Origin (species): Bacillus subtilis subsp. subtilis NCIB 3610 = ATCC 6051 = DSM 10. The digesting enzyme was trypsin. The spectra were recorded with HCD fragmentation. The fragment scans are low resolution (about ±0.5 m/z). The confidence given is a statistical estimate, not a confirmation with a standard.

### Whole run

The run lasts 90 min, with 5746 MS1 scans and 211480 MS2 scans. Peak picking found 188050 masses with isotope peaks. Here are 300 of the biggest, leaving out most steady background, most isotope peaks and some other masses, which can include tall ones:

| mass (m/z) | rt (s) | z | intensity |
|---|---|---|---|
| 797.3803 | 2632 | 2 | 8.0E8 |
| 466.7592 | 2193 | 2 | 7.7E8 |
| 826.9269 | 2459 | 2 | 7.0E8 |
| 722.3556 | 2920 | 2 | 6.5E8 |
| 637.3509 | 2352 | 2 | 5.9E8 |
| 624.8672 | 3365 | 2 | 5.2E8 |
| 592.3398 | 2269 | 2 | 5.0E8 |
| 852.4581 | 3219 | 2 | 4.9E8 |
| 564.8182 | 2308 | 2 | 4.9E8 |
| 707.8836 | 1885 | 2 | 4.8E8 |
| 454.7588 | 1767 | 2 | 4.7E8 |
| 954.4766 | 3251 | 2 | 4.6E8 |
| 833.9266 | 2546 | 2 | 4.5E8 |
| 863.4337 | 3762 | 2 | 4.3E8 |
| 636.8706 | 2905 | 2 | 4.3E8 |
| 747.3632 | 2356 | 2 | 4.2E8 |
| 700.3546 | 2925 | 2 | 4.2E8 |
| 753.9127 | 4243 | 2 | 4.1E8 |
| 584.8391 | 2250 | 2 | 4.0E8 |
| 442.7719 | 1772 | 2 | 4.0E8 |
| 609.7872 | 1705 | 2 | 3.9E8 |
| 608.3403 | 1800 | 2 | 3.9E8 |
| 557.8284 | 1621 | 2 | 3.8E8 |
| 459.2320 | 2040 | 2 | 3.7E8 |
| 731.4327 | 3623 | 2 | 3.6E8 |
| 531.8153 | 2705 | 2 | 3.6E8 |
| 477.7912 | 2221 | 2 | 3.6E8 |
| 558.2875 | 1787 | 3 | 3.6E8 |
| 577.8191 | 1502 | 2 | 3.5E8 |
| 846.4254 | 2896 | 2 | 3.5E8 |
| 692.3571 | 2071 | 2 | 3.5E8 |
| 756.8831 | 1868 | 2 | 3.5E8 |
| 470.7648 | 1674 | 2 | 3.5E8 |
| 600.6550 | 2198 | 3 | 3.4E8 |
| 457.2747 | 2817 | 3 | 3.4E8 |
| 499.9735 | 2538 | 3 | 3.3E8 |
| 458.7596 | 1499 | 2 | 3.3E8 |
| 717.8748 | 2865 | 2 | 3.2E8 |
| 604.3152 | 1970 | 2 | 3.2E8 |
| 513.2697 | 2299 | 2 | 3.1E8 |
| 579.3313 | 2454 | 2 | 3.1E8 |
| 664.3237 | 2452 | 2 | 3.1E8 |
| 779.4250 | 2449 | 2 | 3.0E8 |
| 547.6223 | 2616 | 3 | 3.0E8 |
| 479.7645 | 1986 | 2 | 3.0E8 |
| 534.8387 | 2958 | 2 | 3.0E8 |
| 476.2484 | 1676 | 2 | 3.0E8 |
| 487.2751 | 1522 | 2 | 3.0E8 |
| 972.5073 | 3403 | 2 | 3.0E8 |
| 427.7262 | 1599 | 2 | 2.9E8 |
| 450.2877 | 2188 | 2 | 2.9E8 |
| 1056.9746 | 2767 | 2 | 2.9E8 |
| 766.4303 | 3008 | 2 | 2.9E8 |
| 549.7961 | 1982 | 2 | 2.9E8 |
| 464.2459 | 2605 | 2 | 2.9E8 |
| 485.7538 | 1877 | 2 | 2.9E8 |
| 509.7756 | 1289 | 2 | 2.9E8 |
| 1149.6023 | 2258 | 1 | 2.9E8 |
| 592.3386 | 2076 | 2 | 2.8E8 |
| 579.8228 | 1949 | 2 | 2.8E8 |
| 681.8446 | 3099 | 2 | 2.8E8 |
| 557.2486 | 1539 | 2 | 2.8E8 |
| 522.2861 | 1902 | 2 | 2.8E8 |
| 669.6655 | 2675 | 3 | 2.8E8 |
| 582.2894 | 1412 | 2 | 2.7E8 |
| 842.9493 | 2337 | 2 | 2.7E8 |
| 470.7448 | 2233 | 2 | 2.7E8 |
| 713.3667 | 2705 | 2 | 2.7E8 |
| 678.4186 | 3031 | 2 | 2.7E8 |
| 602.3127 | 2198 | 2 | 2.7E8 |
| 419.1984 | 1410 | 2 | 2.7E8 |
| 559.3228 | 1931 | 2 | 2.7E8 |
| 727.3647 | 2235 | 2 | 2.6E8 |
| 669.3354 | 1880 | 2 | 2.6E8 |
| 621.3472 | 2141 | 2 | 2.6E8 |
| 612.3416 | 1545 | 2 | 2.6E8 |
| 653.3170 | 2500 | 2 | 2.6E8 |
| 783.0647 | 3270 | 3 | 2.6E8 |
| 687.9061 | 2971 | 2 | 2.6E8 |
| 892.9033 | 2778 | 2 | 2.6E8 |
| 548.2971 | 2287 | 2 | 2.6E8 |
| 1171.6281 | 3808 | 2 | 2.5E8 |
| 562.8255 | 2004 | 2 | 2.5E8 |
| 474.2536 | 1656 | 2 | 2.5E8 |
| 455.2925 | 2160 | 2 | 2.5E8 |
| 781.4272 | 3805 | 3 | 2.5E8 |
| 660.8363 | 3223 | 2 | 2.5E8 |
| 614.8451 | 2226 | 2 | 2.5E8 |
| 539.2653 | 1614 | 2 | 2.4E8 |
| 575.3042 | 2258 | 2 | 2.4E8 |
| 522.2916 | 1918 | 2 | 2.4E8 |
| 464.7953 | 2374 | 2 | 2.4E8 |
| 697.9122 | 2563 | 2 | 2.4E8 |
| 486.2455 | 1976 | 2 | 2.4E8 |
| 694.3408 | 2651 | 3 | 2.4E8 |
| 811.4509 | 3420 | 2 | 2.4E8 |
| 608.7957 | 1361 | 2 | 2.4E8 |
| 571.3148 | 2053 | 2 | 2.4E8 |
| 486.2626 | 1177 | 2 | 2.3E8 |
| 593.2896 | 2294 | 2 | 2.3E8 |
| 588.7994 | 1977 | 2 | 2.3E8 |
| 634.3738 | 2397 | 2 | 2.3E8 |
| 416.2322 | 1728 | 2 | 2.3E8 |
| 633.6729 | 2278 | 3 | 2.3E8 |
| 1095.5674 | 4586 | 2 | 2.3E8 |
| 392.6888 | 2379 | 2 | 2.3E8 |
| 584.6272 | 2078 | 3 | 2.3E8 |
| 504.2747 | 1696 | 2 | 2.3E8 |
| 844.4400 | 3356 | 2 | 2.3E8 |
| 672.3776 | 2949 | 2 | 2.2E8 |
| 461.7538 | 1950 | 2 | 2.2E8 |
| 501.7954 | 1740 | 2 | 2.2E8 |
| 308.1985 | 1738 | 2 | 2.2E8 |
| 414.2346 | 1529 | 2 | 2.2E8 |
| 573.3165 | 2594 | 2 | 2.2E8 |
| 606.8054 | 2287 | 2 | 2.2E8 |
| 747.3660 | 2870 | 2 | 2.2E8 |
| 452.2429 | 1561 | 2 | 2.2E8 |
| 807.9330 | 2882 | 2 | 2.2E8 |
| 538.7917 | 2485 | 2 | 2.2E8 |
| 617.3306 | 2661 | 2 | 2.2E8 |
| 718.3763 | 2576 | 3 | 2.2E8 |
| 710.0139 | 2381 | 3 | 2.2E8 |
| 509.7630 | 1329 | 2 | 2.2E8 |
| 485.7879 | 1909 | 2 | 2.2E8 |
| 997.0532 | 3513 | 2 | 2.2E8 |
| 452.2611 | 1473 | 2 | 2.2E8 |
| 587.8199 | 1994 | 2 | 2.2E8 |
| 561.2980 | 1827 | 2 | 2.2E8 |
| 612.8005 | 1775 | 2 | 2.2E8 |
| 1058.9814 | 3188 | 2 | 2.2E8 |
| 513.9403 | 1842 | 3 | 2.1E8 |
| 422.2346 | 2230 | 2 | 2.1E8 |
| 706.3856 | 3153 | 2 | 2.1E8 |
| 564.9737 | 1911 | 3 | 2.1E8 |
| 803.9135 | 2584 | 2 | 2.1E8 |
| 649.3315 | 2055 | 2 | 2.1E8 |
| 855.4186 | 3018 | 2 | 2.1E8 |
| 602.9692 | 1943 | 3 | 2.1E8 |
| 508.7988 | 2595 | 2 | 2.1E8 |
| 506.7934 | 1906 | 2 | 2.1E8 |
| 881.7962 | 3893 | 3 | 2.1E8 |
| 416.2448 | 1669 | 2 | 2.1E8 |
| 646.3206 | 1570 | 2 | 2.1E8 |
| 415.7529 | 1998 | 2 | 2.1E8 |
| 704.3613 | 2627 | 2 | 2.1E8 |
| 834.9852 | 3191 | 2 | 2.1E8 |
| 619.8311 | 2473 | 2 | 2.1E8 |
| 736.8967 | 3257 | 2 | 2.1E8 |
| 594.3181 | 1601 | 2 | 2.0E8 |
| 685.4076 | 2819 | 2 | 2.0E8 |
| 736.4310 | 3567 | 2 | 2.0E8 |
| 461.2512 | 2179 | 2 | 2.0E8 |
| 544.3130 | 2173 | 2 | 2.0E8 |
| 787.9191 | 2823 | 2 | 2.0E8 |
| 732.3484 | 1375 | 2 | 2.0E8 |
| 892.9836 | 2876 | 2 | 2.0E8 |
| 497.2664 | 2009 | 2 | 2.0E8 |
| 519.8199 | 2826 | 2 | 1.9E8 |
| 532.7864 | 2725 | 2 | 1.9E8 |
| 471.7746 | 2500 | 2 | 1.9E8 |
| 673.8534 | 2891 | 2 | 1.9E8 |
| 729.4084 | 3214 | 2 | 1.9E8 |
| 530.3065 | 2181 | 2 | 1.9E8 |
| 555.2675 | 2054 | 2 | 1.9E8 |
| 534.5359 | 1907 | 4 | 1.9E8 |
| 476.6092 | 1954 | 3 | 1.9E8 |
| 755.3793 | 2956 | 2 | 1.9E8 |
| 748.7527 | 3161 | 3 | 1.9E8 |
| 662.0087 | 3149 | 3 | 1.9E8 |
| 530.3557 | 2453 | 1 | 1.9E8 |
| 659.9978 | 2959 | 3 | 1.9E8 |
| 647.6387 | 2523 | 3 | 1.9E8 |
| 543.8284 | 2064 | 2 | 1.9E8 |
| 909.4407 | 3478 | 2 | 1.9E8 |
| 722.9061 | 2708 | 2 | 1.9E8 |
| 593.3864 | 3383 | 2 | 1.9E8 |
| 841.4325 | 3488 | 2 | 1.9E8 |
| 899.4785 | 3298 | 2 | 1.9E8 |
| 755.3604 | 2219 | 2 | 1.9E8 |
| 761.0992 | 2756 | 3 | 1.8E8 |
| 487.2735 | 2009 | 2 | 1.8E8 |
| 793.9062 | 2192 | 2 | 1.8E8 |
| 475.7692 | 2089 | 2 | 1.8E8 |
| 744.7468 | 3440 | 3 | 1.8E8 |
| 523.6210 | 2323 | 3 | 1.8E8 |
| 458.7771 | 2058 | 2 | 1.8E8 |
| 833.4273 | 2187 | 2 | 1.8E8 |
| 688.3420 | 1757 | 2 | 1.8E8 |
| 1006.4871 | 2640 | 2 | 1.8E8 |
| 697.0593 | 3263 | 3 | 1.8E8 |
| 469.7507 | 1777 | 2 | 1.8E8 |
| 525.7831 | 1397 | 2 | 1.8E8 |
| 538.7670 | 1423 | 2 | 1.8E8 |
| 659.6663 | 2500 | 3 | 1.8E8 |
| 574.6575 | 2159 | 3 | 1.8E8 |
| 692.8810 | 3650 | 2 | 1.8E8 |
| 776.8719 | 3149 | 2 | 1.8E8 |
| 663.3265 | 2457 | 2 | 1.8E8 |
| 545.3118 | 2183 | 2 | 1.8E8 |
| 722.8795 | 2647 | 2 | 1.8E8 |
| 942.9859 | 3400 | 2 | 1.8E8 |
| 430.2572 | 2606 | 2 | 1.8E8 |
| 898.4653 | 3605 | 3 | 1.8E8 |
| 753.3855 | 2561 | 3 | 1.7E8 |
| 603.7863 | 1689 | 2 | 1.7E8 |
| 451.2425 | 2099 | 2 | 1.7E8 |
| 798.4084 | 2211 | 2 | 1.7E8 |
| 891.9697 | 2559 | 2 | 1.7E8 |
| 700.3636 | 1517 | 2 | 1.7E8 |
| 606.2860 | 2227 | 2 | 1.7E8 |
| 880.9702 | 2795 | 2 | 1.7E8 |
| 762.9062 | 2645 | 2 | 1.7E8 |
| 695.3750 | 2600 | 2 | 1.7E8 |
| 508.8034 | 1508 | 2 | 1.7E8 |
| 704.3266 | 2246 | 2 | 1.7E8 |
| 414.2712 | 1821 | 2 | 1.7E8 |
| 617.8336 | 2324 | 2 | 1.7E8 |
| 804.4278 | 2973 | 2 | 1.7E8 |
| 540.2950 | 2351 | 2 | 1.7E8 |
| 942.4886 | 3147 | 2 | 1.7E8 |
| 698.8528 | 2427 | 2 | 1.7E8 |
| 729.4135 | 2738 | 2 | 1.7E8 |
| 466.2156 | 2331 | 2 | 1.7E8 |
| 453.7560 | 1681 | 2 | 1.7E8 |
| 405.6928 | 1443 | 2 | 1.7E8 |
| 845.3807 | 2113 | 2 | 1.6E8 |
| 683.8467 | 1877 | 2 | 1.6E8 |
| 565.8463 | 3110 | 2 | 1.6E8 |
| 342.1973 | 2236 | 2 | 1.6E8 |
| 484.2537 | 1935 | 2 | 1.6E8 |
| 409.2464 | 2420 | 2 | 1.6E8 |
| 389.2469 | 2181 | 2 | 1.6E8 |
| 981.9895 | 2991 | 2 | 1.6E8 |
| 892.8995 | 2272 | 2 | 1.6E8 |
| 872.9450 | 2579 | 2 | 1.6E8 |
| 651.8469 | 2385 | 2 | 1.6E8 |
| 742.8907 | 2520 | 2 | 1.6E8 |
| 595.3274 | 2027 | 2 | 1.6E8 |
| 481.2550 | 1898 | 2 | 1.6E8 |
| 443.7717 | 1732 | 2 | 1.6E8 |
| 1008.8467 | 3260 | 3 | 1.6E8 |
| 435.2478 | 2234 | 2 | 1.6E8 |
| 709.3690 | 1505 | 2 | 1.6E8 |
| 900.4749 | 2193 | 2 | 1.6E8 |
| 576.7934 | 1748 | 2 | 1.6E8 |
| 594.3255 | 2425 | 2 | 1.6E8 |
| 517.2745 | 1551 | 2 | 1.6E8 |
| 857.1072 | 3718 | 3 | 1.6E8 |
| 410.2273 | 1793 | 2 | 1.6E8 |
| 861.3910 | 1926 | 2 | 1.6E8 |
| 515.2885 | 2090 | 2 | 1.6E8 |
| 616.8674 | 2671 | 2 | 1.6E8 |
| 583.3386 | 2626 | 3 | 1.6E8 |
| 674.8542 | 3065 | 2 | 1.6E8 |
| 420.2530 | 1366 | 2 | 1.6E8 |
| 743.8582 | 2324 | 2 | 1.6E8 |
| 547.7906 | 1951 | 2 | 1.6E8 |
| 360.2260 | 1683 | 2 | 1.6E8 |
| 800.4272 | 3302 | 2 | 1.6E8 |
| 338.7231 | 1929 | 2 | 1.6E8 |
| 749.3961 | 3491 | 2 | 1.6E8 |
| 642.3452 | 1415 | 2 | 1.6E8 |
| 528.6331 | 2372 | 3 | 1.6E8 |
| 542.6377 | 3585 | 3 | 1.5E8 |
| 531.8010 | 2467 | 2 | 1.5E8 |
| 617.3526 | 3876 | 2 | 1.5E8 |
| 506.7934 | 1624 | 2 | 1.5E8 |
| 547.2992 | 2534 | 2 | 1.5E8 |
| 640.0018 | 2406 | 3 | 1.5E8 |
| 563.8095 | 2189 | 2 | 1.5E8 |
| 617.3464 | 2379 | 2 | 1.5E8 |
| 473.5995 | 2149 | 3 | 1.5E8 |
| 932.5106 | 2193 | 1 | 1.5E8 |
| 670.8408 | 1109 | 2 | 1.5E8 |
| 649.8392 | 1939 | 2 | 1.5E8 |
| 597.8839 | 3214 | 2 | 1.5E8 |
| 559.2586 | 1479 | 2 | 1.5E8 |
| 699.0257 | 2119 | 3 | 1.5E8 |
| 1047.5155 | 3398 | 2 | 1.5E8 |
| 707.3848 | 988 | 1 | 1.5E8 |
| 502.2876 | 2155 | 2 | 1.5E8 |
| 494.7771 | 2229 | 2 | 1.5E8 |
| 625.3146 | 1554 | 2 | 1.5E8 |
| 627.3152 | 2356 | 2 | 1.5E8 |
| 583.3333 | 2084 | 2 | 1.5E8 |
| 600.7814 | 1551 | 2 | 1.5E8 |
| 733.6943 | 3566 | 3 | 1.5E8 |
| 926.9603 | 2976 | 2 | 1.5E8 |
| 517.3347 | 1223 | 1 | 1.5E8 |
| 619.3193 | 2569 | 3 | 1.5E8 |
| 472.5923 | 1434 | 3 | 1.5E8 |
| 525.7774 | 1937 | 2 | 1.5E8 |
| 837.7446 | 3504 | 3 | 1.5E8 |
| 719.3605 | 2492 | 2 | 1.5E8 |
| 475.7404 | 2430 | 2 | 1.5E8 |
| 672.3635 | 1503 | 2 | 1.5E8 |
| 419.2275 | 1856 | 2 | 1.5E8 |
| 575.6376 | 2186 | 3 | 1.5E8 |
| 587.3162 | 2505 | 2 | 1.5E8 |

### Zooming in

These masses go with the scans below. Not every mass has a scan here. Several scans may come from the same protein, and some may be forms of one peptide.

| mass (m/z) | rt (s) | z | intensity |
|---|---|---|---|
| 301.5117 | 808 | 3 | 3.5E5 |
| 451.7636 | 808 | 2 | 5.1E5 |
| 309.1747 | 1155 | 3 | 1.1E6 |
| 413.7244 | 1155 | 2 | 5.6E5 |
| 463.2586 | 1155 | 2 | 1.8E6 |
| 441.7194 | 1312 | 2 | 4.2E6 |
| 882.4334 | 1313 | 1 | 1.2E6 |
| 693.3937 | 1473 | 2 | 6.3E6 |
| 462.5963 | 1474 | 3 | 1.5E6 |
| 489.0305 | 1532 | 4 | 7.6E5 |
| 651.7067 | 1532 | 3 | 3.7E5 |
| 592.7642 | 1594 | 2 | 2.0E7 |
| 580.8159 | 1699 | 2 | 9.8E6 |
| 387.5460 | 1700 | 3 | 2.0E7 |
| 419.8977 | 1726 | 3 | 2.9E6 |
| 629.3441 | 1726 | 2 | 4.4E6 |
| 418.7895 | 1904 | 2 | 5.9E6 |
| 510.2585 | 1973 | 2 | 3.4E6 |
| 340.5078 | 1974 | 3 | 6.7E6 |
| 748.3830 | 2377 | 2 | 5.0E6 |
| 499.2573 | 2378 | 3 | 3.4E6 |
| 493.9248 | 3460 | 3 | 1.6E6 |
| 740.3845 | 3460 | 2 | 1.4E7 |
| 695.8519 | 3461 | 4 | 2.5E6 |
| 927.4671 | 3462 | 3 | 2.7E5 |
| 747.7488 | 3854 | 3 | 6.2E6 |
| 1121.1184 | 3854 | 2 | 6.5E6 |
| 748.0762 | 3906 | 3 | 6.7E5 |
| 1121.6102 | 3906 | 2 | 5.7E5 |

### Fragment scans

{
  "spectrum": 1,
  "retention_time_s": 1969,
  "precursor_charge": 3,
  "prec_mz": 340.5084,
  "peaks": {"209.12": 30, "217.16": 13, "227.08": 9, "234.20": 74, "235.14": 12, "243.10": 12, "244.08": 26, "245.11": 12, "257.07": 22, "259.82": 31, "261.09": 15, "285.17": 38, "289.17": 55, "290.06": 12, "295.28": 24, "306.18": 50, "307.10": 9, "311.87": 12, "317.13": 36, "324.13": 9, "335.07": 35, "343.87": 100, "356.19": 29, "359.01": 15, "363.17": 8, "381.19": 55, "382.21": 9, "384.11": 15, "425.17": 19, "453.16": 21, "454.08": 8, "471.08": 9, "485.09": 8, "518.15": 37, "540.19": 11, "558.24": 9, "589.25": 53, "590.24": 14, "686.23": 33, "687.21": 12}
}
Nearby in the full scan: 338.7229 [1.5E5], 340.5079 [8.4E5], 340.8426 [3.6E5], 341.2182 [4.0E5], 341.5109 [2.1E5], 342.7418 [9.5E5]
Top candidate: WFPAHFSK
Confidence: 99%
Marked peaks:
ion	m/z
y2-NH3	217.16
y2	234.20
y4^2+	259.82
y5^2+	295.28
a2	306.18
y6^2+	343.87
y3-H2O	363.17
y3	381.19
y3 M+1	382.21
y4	518.15
y5	589.25
y5 M+1	590.24
y6	686.23
y6 M+1	687.21

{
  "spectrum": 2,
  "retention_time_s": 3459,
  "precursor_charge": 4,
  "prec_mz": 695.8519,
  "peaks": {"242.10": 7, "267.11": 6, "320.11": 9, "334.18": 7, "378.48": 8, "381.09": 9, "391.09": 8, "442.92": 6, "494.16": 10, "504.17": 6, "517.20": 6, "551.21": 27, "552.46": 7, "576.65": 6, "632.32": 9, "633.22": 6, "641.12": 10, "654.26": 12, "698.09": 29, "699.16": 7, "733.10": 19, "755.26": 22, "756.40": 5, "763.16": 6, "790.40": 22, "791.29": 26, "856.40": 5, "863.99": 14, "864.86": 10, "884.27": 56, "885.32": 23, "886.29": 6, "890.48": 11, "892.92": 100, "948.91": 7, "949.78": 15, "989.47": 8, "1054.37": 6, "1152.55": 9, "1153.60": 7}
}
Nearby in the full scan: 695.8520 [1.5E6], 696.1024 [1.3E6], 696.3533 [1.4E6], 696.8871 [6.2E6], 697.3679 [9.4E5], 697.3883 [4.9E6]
Top candidate: HENIGFGEIGFDALQYVVHHEQLK
Confidence: 99%
Marked peaks:
ion	m/z
y2-H2O	242.10
b2	267.11
b3	381.09
b4	494.16
y4	517.20
b5	551.21
y10^2+	641.12
y5	654.26
y12^2+	733.10
b7	755.26
b7 M+1	756.40
y20^3+	763.16
y13^2+	790.40
y6	791.29
a8	856.40
y14^2+	863.99
b8	884.27
b8 M+1	885.32
y7	890.48
y15^2+	892.92
y16^2+	948.91
y8	989.47
b10	1054.37
y9	1152.55
y9 M+1	1153.60

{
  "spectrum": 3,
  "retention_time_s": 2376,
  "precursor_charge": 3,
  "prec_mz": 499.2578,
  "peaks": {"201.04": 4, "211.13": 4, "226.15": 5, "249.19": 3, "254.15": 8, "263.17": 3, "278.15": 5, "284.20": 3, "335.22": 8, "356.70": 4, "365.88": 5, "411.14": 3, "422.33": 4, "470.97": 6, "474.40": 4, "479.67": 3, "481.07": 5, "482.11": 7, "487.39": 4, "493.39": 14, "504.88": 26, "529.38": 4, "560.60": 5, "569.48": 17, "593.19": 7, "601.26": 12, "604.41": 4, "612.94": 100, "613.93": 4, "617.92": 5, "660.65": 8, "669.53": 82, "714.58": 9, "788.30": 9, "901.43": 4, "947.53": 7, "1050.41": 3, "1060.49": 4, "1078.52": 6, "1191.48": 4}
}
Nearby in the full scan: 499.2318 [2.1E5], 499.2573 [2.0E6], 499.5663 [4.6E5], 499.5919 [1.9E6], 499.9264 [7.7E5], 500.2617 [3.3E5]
Top candidate: GTLSELREQFGMK
Confidence: 99%
Marked peaks:
ion	m/z
b3-H2O	254.15
y2	278.15
y3	335.22
y4	482.11
precursor-H2O^3+	493.39
y8^2+	504.88
y9^2+	569.48
y5-NH3	593.19
b6	601.26
y10^2+	612.94
y11^2+	669.53

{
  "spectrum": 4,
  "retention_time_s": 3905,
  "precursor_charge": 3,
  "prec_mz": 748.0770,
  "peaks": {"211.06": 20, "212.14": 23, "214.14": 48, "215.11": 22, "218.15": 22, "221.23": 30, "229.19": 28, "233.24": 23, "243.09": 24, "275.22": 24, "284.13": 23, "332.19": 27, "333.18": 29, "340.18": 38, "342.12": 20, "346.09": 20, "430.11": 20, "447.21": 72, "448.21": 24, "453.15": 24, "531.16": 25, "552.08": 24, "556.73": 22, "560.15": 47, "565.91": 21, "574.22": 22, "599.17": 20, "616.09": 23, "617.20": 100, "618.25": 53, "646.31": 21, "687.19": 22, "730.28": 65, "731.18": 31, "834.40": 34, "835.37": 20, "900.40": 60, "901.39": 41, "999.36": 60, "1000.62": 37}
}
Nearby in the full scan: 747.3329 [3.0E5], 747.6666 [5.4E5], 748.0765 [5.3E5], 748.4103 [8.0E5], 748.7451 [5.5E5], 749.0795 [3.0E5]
Top candidate: NVSFTLEPNQIVGLIGLN[Deamidated]GAGK
Confidence: 90%
Marked peaks:
ion	m/z
b2	214.14
y3	275.22
b3-NH3	284.13
y4	332.19
b4-H2O or y5-NH3	430.11
y5	447.21
b5-H2O	531.16
y12^2+	556.73
y6	560.15
b10^2+	565.91
y7-H2O	599.17
y7	617.20
y7 M+1	618.25
y8	730.28
y8 M+1	731.18
y10	900.40
y10 M+1	901.39
y11	999.36

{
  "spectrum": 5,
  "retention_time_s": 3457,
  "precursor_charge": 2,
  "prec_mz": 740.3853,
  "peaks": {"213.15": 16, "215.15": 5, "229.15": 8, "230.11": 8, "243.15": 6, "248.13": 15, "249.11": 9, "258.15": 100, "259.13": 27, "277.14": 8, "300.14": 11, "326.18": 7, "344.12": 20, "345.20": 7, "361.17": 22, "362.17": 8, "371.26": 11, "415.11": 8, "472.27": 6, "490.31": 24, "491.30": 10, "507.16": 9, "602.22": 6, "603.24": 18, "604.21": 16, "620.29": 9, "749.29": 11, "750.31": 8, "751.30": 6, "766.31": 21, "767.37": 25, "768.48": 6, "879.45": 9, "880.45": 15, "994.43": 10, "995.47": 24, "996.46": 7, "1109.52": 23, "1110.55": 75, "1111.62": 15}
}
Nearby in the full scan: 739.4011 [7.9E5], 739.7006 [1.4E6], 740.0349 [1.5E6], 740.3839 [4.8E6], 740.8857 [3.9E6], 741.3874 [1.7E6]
Top candidate: DAALDDLYLELTK
Confidence: 99%
Marked peaks:
ion	m/z
y2	248.13
b3	258.15
y3-NH3	344.12
y3	361.17
b4	371.26
y4-H2O	472.27
y4	490.31
y4 M+1	491.30
y5	603.24
y6-NH3	749.29
y6	766.31
y7	879.45
y8	994.43
y9	1109.52

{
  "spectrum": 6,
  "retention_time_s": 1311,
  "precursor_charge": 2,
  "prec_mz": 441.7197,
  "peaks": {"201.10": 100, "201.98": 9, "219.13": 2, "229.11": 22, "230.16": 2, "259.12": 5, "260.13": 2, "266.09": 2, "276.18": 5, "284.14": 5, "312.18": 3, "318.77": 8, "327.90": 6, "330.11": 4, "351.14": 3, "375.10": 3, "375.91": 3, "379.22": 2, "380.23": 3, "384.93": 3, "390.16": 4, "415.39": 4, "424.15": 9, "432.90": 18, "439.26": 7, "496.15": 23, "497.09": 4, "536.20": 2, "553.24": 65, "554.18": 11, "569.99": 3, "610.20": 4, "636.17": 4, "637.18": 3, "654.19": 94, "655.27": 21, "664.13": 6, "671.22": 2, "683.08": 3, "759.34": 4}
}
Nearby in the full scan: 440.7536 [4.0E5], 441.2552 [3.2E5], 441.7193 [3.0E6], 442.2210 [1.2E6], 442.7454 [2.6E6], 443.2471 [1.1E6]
Top candidate: DLTGGYTR
Confidence: 99%
Marked peaks:
ion	m/z
a2	201.10
b2	229.11
y2-NH3	259.12
y2	276.18
b3-H2O	312.18
b3	330.11
precursor-H2O^2+	432.90
y3	439.26
y4	496.15
y4 M+1	497.09
y5-NH3	536.20
y5	553.24
y5 M+1	554.18
y6	654.19
y6 M+1	655.27

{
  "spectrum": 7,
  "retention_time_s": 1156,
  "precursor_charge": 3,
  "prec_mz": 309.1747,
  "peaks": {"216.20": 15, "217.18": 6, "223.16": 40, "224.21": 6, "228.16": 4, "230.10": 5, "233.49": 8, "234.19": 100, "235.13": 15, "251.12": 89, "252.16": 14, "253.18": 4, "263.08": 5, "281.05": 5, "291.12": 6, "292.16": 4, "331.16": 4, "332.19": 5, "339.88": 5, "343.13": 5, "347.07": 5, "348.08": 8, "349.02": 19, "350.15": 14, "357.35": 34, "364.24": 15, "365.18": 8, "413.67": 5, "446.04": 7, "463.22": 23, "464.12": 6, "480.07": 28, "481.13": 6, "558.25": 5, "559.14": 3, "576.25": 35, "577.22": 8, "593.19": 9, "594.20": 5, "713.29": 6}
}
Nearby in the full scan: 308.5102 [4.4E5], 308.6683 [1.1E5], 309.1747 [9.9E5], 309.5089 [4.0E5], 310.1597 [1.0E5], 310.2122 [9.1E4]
Top candidate: VLHINDSK
Confidence: 99%
Marked peaks:
ion	m/z
b4-H2O^2+ or y4-H2O^2+	223.16
y2	234.19
y3-H2O	331.16
y3	349.02
y6^2+	357.35
y7^2+	413.67
b4 or y4	463.22
y5-H2O	558.25
y5	576.25
y6	713.29

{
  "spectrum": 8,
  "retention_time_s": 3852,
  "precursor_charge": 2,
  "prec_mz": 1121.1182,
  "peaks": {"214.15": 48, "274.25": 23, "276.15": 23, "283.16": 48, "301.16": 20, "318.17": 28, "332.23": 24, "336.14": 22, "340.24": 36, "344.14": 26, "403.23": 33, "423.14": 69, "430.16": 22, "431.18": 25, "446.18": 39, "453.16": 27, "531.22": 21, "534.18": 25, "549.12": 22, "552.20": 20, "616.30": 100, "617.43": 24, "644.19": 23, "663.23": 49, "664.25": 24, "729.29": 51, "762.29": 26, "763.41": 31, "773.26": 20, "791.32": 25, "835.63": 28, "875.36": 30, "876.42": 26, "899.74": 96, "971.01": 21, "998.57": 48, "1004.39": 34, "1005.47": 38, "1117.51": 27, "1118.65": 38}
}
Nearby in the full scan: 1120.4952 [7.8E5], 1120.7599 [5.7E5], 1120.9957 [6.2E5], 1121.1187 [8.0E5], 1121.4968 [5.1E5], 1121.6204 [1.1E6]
Top candidate: NVSFTLEPNQIVGLIGLNGAGK
Confidence: 90%
Marked peaks:
ion	m/z
b2	214.15
b3-H2O	283.16
b3	301.16
y4	332.23
b4-H2O	430.16
b4-NH3	431.18
y5	446.18
b5-H2O	531.22
b5	549.12
y7	616.30
y7 M+1	617.43
b6-H2O	644.19
y8	729.29
a7	763.41
b7-H2O	773.26
b7	791.32
y19^2+	971.01
y11	998.57

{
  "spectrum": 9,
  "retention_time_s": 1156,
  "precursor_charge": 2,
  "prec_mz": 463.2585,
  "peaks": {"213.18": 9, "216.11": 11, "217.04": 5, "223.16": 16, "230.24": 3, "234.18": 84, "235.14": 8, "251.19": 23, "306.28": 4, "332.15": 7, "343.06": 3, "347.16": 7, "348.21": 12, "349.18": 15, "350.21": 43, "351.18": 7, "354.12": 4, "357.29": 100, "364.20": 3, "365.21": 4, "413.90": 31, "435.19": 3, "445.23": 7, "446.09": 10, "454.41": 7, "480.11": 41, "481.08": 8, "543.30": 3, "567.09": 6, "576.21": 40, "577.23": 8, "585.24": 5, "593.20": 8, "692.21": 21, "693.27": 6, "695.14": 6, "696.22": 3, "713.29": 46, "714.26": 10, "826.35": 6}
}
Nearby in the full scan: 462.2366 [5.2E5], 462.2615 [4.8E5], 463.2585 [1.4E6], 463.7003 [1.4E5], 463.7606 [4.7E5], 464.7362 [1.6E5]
The same neutral mass as scan 7, in a different charge state and at about the same time. Shared peaks include scan 7's y2, y3, y5, y6, y6^2+ and y7^2+.
Top candidate: VLHINDSK
Confidence: 99%
Marked peaks:
ion	m/z
b2	213.18
y2-H2O	216.11
y4-H2O^2+ or b4-H2O^2+	223.16
y2	234.18
y6-H2O^2+	348.21
y3	349.18
b3	350.21
b3 M+1	351.18
y6^2+	357.29
y7^2+	413.90
y4-NH3	446.09
precursor-H2O^2+	454.41
y5	576.21
b6	692.21
b6 M+1	693.27
y6	713.29
y6 M+1	714.26
y7	826.35

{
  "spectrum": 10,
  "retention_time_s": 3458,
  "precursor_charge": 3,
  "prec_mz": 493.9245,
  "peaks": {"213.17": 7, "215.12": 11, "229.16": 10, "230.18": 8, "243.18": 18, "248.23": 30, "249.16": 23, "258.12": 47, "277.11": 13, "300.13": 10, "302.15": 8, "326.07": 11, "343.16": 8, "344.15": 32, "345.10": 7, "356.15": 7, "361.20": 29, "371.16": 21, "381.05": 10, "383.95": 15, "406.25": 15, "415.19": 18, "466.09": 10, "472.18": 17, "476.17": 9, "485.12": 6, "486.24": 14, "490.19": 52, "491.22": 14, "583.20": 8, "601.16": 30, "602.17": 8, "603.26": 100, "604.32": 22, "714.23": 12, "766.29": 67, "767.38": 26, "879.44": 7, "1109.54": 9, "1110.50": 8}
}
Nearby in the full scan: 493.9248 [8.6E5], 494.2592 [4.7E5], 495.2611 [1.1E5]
The same neutral mass as scan 5, in a different charge state and at about the same time. Shared peaks include that scan's b4, y2, y3, y4, y5, y6, y7 and y9.
Top candidate: DAALDDLYLELTK
Confidence: 99%
Marked peaks:
ion	m/z
y2	248.23
b3	258.12
y5^2+	302.15
y3-NH3	344.15
y3	361.20
b4	371.16
y6^2+	383.95
y4-H2O	472.18
b5	486.24
y4	490.19
y4 M+1	491.22
b6-H2O	583.20
b6	601.16
b6 M+1	602.17
y5	603.26
y5 M+1	604.32
b7	714.23
y6	766.29
y6 M+1	767.38
y7	879.44
y9	1109.54
y9 M+1	1110.50

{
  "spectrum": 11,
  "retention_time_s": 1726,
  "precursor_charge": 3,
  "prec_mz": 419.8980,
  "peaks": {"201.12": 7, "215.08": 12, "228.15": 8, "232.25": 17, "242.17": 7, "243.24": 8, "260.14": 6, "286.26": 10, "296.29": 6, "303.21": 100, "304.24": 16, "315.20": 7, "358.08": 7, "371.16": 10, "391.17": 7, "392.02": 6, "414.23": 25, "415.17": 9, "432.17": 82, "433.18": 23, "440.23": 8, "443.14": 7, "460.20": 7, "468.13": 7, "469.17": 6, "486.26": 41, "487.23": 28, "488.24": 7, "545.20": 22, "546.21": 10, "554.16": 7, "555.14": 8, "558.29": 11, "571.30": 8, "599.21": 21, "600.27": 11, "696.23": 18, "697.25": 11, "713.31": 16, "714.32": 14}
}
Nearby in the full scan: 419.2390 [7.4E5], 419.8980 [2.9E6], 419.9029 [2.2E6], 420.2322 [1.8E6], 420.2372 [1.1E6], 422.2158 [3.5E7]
Top candidate: KIEDLNIEAGR
Confidence: 99%
Marked peaks:
ion	m/z
y2-NH3	215.08
y2	232.25
b2	242.17
y3	303.21
b3	371.16
y4	432.17
y4 M+1	433.18
b4-H2O	468.13
b4	486.26
y5	545.20
y5 M+1	546.21
b5	599.21
b5 M+1	600.27
b6	713.31

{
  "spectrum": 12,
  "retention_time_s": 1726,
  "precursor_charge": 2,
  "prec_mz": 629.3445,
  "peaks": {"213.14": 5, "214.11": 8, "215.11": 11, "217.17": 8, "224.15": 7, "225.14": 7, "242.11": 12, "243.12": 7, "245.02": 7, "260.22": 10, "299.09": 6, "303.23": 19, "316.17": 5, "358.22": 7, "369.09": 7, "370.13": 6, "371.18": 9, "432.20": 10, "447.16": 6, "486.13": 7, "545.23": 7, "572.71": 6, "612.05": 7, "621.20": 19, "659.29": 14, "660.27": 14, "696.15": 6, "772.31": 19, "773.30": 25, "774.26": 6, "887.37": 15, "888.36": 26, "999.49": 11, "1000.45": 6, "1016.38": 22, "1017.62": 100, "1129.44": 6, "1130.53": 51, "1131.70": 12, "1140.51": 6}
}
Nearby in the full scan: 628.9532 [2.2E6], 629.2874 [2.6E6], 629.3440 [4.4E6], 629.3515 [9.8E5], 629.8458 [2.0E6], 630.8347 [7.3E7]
Same neutral mass as scan 11, in a different charge state and at about the same time. The peaks in common include that scan's b2, b3, b4, y3, y4 and y5.
Top candidate: KIEDLNIEAGR
Confidence: 99%
Marked peaks:
ion	m/z
a2 or y2-H2O	214.11
y2-NH3	215.11
b2-H2O	224.15
b2	242.11
y3	303.23
b3	371.18
y4	432.20
b4	486.13
y5	545.23
y6	659.29
b6-NH3	696.15
y7	772.31
y8	887.37
y9-NH3	999.49
y9-NH3 M+1	1000.45
y9	1016.38
y10	1129.44

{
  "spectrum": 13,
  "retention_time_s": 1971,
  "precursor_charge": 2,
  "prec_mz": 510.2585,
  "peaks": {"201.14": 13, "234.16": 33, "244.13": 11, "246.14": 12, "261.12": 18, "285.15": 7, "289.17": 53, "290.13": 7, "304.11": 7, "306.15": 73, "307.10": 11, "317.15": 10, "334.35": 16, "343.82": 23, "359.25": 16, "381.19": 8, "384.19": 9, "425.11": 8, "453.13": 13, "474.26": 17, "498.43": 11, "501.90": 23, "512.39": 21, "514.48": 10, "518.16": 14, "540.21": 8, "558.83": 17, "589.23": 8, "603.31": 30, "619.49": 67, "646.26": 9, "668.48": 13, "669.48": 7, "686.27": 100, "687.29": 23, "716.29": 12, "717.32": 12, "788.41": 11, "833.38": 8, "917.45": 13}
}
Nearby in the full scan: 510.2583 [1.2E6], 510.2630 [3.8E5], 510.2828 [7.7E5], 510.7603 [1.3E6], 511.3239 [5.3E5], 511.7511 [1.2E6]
Same neutral mass as scan 1, in a different charge state and at about the same time. Recurring here: that scan's y2, y3, y4, y5, y6 and y6^2+.
Top candidate: WFPAHFSK
Confidence: 99%
Marked peaks:
ion	m/z
y2	234.16
a2	306.15
y6^2+	343.82
y3	381.19
y4	518.16
y5	589.23
y6	686.27
y6 M+1	687.29
y7	833.38

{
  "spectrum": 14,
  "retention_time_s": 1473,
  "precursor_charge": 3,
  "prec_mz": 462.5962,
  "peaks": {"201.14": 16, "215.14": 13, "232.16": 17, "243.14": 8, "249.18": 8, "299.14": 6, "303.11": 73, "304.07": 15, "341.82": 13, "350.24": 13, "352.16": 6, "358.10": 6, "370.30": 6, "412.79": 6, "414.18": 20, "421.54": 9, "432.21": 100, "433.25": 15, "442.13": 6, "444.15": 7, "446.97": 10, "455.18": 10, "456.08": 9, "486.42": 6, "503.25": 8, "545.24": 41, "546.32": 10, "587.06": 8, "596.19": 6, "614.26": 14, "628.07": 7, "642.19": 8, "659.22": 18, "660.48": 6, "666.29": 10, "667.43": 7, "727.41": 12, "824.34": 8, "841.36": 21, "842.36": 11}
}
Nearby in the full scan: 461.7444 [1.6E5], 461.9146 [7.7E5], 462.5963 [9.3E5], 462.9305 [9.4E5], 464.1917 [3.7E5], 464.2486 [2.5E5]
Relative to scan 12, this peptide measures about 128.09 Da heavier. Shared peaks include that scan's y3, y4, y5 and y6. Shifted by that mass: scan 12's b2 to 370.30 (b3 here), b4 to 614.26 (b5 here).
Top candidate: KKIEDLNIEAGR
Confidence: 99%
Marked peaks:
ion	m/z
y2-NH3	215.14
y2	232.16
b6^3+	243.14
y3	303.11
b3-H2O	352.16
b3	370.30
b7^2+	421.54
y4	432.21
y4 M+1	433.25
y8^2+	444.15
y5	545.24
y5 M+1	546.32
b5-H2O	596.19
b5	614.26
y6	659.22
b6	727.41
b7	841.36
b7 M+1	842.36

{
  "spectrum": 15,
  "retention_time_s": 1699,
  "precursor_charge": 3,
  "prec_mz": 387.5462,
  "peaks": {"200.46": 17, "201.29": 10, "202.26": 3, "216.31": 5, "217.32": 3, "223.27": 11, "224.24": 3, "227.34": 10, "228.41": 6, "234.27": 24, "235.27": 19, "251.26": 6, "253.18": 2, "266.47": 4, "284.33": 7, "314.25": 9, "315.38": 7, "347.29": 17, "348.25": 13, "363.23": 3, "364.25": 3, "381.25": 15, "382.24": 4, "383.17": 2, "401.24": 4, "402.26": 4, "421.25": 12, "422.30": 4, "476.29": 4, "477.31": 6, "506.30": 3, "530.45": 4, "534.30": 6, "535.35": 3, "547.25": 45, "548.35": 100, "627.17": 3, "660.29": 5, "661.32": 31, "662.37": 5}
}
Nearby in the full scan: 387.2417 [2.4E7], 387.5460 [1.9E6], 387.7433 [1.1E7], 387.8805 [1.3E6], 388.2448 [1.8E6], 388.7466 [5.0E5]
Top candidate: HIIGLMDPHK
Confidence: 90%
Marked peaks:
ion	m/z
a2	223.27
b2	251.26
y2	284.33
y5^2+	314.25
y3	381.25
y3 M+1	382.24
b4	421.25
b4 M+1	422.30
b5	534.30
y5	627.17

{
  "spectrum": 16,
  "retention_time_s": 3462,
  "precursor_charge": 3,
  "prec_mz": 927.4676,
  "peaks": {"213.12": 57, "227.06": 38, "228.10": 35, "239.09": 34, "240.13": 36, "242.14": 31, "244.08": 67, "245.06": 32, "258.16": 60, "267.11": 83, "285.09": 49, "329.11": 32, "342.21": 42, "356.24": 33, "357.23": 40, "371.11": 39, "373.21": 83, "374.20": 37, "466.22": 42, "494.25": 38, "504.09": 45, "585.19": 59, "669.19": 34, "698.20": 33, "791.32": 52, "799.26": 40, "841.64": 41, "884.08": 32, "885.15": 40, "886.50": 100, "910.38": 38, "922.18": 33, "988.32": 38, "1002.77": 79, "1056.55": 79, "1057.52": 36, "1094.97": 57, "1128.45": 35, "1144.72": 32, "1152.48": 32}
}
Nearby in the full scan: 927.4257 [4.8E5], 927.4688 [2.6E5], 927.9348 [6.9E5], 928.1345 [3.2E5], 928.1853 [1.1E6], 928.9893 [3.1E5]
The same neutral mass as scan 2, in a different charge state and at about the same time. The peaks in common include that scan's b2, b4, y6 and y9.
Top candidate: HENIGFGEIGFDALQYVVHHEQLK
Confidence: 90%
Marked peaks:
ion	m/z
a2	239.09
y2-H2O	242.14
b2	267.11
b4	494.25
b6	698.20
y6	791.32
y9	1152.48

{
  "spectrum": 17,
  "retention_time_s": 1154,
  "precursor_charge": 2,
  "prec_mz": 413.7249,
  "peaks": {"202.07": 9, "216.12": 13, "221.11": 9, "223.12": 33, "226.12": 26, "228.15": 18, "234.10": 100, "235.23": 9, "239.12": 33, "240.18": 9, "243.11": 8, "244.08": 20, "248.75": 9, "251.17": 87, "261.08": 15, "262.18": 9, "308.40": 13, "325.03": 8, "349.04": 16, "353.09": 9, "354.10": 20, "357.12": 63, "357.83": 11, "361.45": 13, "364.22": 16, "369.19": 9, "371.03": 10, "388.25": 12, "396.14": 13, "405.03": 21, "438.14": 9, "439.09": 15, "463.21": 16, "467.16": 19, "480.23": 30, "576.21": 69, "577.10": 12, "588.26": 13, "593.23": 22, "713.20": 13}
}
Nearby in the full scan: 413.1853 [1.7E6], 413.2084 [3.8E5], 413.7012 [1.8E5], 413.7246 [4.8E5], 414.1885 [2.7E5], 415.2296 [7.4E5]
Compared with scan 7, the neutral mass is about 99.07 Da lighter. The two peak together, so the shorter may have broken off the longer in the ion source. The peaks in common include scan 7's y2, y3, y5, y6 and y6^2+.
Top candidate: LHINDSK
Confidence: 99%
Marked peaks:
ion	m/z
y2-H2O	216.12
a2	223.12
y2	234.10
b2	251.17
y3	349.04
y6^2+	357.12
b3	364.22
y4	463.21
y5	576.21
y5 M+1	577.10
b5	593.23
y6	713.20

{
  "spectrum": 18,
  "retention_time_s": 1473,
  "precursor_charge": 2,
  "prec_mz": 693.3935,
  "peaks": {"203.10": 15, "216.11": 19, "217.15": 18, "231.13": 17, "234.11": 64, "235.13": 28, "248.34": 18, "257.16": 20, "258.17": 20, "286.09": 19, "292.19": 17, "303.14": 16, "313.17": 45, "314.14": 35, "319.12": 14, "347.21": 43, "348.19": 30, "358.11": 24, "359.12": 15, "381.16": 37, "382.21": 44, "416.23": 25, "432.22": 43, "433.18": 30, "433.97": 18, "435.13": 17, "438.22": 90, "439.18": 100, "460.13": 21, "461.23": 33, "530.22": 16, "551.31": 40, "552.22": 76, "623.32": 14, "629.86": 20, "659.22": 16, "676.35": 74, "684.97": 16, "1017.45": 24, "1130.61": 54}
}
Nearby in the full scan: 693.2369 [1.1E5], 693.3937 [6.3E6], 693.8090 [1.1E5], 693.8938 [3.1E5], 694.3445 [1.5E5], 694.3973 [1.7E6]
The same neutral mass as scan 14, at another charge and at about the same time. Shared peaks include scan 14's y3, y4 and y6.
Top candidate: KKIEDLNIEAGR
Confidence: 90%
Marked peaks:
ion	m/z
b2	257.16
y3-NH3	286.09
y3	303.14
y4	432.22
y6	659.22

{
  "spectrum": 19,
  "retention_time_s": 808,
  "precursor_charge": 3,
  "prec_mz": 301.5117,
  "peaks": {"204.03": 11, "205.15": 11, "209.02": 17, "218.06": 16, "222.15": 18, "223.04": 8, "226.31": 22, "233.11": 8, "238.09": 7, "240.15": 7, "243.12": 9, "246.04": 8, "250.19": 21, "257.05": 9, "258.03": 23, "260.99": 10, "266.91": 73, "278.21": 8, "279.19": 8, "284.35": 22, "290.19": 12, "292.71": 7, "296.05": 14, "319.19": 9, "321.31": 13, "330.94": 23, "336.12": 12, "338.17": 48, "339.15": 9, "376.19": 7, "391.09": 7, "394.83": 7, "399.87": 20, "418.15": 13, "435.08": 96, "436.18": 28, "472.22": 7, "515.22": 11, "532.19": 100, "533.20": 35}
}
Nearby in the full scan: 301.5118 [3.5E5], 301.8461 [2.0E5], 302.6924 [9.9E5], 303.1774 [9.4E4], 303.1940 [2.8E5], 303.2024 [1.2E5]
Top candidate: NKKPPYR
Confidence: 99%
Marked peaks:
ion	m/z
b2	243.12
y4^2+	266.91
y5^2+	330.94
y2	338.17
y6^2+	394.83
y3-NH3	418.15
y3	435.08
y3 M+1	436.18
y4	532.19
y4 M+1	533.20

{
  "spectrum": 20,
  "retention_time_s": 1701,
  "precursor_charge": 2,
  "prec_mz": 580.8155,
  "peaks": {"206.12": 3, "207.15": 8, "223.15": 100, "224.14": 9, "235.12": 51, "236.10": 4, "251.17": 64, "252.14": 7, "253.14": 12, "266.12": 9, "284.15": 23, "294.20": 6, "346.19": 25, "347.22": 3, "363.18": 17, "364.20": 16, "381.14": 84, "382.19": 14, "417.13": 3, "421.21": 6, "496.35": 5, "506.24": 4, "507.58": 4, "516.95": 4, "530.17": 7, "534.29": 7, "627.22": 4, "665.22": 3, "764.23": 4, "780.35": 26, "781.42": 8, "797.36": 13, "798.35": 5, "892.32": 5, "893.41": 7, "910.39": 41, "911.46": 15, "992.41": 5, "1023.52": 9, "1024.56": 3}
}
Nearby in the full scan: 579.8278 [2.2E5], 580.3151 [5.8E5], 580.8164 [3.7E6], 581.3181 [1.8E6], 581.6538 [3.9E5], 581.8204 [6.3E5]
The same neutral mass as scan 15, in a different charge state and at about the same time. The peaks in common include that scan's b2, b4, b5, y2, y3 and y5.
Top candidate: HIIGLMDPHK
Confidence: 99%
Marked peaks:
ion	m/z
a2	223.15
b2	251.17
y2-H2O	266.12
y2	284.15
b3-H2O	346.19
y3-H2O	363.18
y3	381.14
y3 M+1	382.19
b4	421.21
y4	496.35
a5	506.24
b5	534.29
y5	627.22
b6	665.22
b7	780.35
b7 M+1	781.42
y7	797.36
y7 M+1	798.35
y8-NH3	893.41
y8	910.39
y8 M+1	911.46
y9	1023.52
y9 M+1	1024.56

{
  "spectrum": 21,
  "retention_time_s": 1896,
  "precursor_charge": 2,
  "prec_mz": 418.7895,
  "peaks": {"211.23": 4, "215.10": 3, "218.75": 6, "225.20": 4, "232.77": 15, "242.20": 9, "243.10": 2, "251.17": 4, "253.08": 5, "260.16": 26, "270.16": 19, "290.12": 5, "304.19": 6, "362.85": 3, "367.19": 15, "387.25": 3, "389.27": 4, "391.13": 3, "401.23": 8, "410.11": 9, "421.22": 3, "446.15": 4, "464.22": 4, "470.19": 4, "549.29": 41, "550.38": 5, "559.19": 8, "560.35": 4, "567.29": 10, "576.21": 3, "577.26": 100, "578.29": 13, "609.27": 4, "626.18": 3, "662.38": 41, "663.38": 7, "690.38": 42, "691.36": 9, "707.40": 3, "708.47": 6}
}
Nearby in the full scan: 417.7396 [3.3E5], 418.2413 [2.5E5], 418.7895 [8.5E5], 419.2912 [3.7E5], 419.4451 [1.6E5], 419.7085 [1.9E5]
Top candidate: RLPPLLK
Confidence: 98%
Marked peaks:
ion	m/z
b4^2+	232.77
a2 or y2-H2O	242.20
b2-NH3	253.08
y2	260.16
b2	270.16
b3	367.19
b4-H2O	446.15
b4	464.22
y4	470.19
a5 or y5-H2O	549.29
y5	567.29
b5	577.26
b5 M+1	578.29
a6 or y6-H2O	662.38
b6	690.38
b6 M+1	691.36

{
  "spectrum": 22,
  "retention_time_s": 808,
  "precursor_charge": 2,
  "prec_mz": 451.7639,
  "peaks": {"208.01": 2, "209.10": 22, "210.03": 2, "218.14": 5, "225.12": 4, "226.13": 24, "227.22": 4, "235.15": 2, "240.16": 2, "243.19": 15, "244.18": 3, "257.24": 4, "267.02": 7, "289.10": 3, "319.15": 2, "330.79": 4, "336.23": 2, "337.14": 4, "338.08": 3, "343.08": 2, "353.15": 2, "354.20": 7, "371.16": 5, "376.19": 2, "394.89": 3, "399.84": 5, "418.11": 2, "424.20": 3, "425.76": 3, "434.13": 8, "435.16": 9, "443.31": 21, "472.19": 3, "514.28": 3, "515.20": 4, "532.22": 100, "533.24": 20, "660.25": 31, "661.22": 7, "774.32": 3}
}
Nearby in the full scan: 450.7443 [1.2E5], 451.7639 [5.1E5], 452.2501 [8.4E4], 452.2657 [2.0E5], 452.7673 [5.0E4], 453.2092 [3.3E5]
The same neutral mass as scan 19, in a different charge state and at about the same time. Shared peaks include scan 19's b2, y2, y3 and y4.
Top candidate: NKKPPYR
Confidence: 99%
Marked peaks:
ion	m/z
b2-H2O	225.12
b2-NH3	226.13
b2	243.19
y2	338.08
b3-H2O	353.15
b3-NH3	354.20
b3	371.16
y3-NH3	418.11
y3	435.16
y4-NH3	515.20
y4	532.22
y4 M+1	533.24
y5	660.25
y5 M+1	661.22

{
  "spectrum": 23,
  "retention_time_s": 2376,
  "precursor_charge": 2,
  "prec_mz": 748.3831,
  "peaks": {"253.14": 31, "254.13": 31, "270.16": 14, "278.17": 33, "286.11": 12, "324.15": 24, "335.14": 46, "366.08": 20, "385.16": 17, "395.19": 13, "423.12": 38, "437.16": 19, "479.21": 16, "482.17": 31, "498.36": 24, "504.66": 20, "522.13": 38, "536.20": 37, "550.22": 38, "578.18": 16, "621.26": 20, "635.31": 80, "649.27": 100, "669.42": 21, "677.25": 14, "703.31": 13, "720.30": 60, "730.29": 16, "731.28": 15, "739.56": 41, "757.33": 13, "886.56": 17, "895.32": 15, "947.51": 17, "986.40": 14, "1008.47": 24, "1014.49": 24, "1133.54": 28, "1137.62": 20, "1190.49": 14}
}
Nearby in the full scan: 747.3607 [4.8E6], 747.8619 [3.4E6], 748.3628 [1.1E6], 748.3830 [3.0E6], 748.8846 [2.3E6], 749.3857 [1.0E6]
The same neutral mass as scan 3, in a different charge state and at about the same time. Recurring here: that scan's y2, y3, y4, y8^2+ and y11^2+.
Top candidate: GTLSELREQFGMK
Confidence: 99%
Marked peaks:
ion	m/z
y2	278.17
y3	335.14
y4	482.17
y8^2+	504.66
y11^2+	669.42
y12^2+	720.30
precursor-H2O^2+	739.56
b7	757.33
b8	886.56
y7	895.32
y8	1008.47
b9	1014.49
a10	1133.54
y9	1137.62

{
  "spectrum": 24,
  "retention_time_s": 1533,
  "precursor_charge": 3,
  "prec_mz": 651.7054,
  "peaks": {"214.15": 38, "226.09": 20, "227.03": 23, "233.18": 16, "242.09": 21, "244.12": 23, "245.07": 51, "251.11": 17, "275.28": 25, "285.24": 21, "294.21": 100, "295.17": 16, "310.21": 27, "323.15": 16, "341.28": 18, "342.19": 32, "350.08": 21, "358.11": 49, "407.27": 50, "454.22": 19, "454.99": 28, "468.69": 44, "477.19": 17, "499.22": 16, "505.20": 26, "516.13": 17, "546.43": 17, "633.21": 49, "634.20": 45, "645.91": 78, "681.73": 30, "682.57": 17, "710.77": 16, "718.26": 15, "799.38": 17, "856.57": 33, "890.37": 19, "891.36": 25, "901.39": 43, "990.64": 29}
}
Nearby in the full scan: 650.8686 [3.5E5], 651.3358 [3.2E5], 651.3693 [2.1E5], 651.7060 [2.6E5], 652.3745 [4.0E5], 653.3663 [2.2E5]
Top candidate: QIVLHPGAHVGAGAEAGIKK
Confidence: 99%
Marked peaks:
ion	m/z
a2	214.15
b2	242.09
y2	275.28
b3-H2O or y6^2+	323.15
b3	341.28
b4	454.22
y15^3+	454.99
b9^2+	477.19
y5-NH3	499.22
y5	516.13
b11-H2O^2+	546.43
y14^2+	633.21
precursor-H2O^3+	645.91
y15^2+	681.73
b8-NH3	799.38
y18^2+	856.57
y10	901.39

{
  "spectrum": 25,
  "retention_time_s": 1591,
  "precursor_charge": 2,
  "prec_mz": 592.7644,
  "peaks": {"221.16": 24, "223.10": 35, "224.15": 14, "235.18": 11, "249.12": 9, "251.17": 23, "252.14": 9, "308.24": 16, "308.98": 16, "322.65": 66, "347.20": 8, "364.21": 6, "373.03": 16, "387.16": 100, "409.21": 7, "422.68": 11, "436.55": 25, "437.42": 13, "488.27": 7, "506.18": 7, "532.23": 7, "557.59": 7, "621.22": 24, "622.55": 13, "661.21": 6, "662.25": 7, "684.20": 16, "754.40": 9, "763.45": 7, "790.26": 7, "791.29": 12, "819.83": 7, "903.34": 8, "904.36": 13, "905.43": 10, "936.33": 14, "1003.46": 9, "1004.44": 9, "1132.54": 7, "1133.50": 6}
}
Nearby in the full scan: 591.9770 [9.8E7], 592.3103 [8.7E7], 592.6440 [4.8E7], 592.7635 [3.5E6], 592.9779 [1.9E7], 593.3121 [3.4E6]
Top candidate: TFAEDPEGYR
Confidence: 45%
Also possible: something unlisted [55%]
Marked peaks:
ion	m/z
a2	221.16
b2	249.12
y4-H2O	506.18
y5	621.22
b6	661.21
b7	790.26
y8	936.33

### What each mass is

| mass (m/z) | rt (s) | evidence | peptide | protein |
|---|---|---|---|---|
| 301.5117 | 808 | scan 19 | NKKPPYR | nfo |
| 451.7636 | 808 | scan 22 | NKKPPYR | nfo |
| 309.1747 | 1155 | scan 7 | VLHINDSK | nfo |
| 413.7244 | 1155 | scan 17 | LHINDSK | nfo |
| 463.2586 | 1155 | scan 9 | VLHINDSK | nfo |
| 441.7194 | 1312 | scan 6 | DLTGGYTR | ecsA |
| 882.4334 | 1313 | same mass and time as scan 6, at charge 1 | DLTGGYTR | ecsA |
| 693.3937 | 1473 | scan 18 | KKIEDLNIEAGR | nfo |
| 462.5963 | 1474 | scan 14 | KKIEDLNIEAGR | nfo |
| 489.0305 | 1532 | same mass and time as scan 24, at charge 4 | QIVLHPGAHVGAGAEAGIKK | nfo |
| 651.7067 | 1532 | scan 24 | QIVLHPGAHVGAGAEAGIKK | nfo |
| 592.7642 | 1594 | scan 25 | TFAEDPEGYR (only a guess) | ecsA, if the peptide is right |
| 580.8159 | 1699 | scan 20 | HIIGLMDPHK | ecsA |
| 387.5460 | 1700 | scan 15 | HIIGLMDPHK | ecsA |
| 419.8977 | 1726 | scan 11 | KIEDLNIEAGR | nfo |
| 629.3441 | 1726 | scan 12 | KIEDLNIEAGR | nfo |
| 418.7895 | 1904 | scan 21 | RLPPLLK | ecsA (or a close relative) |
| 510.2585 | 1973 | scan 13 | WFPAHFSK | ecsA |
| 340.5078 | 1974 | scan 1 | WFPAHFSK | ecsA |
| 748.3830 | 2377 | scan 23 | GTLSELREQFGMK | ecsA |
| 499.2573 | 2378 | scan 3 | GTLSELREQFGMK | ecsA |
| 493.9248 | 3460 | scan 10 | DAALDDLYLELTK | ecsA |
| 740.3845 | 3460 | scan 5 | DAALDDLYLELTK | ecsA |
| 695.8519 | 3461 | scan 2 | HENIGFGEIGFDALQYVVHHEQLK | nfo |
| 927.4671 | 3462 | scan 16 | HENIGFGEIGFDALQYVVHHEQLK | nfo |
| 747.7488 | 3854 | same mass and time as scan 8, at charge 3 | NVSFTLEPNQIVGLIGLNGAGK | ecsA |
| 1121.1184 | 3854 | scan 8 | NVSFTLEPNQIVGLIGLNGAGK | ecsA |
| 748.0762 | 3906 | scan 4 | NVSFTLEPNQIVGLIGLN[Deamidated]GAGK | ecsA |
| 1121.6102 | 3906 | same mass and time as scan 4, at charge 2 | NVSFTLEPNQIVGLIGLN[Deamidated]GAGK | ecsA |

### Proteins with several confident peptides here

- Scans 1, 3, 4, 5, 6, 8, 10, 13, 15, 20, 21 and 23: 7 peptides of ABC-type transporter ATP-binding protein EcsA (ecsA, P55339). These scans cover residues 8-15, 21-42, 48-57, 114-120, 130-137 and 216-241 of its 247 residues. 1 of the peptides could also come from a close relative. Scan 25 may belong here too.
- Scans 2, 7, 9, 11, 12, 14, 16, 17, 18, 19, 22 and 24: 7 peptides of Probable endonuclease 4 (nfo, P54476). These scans cover residues 44-55, 106-125, 212-219, 229-252 and 269-275 of its 297 residues.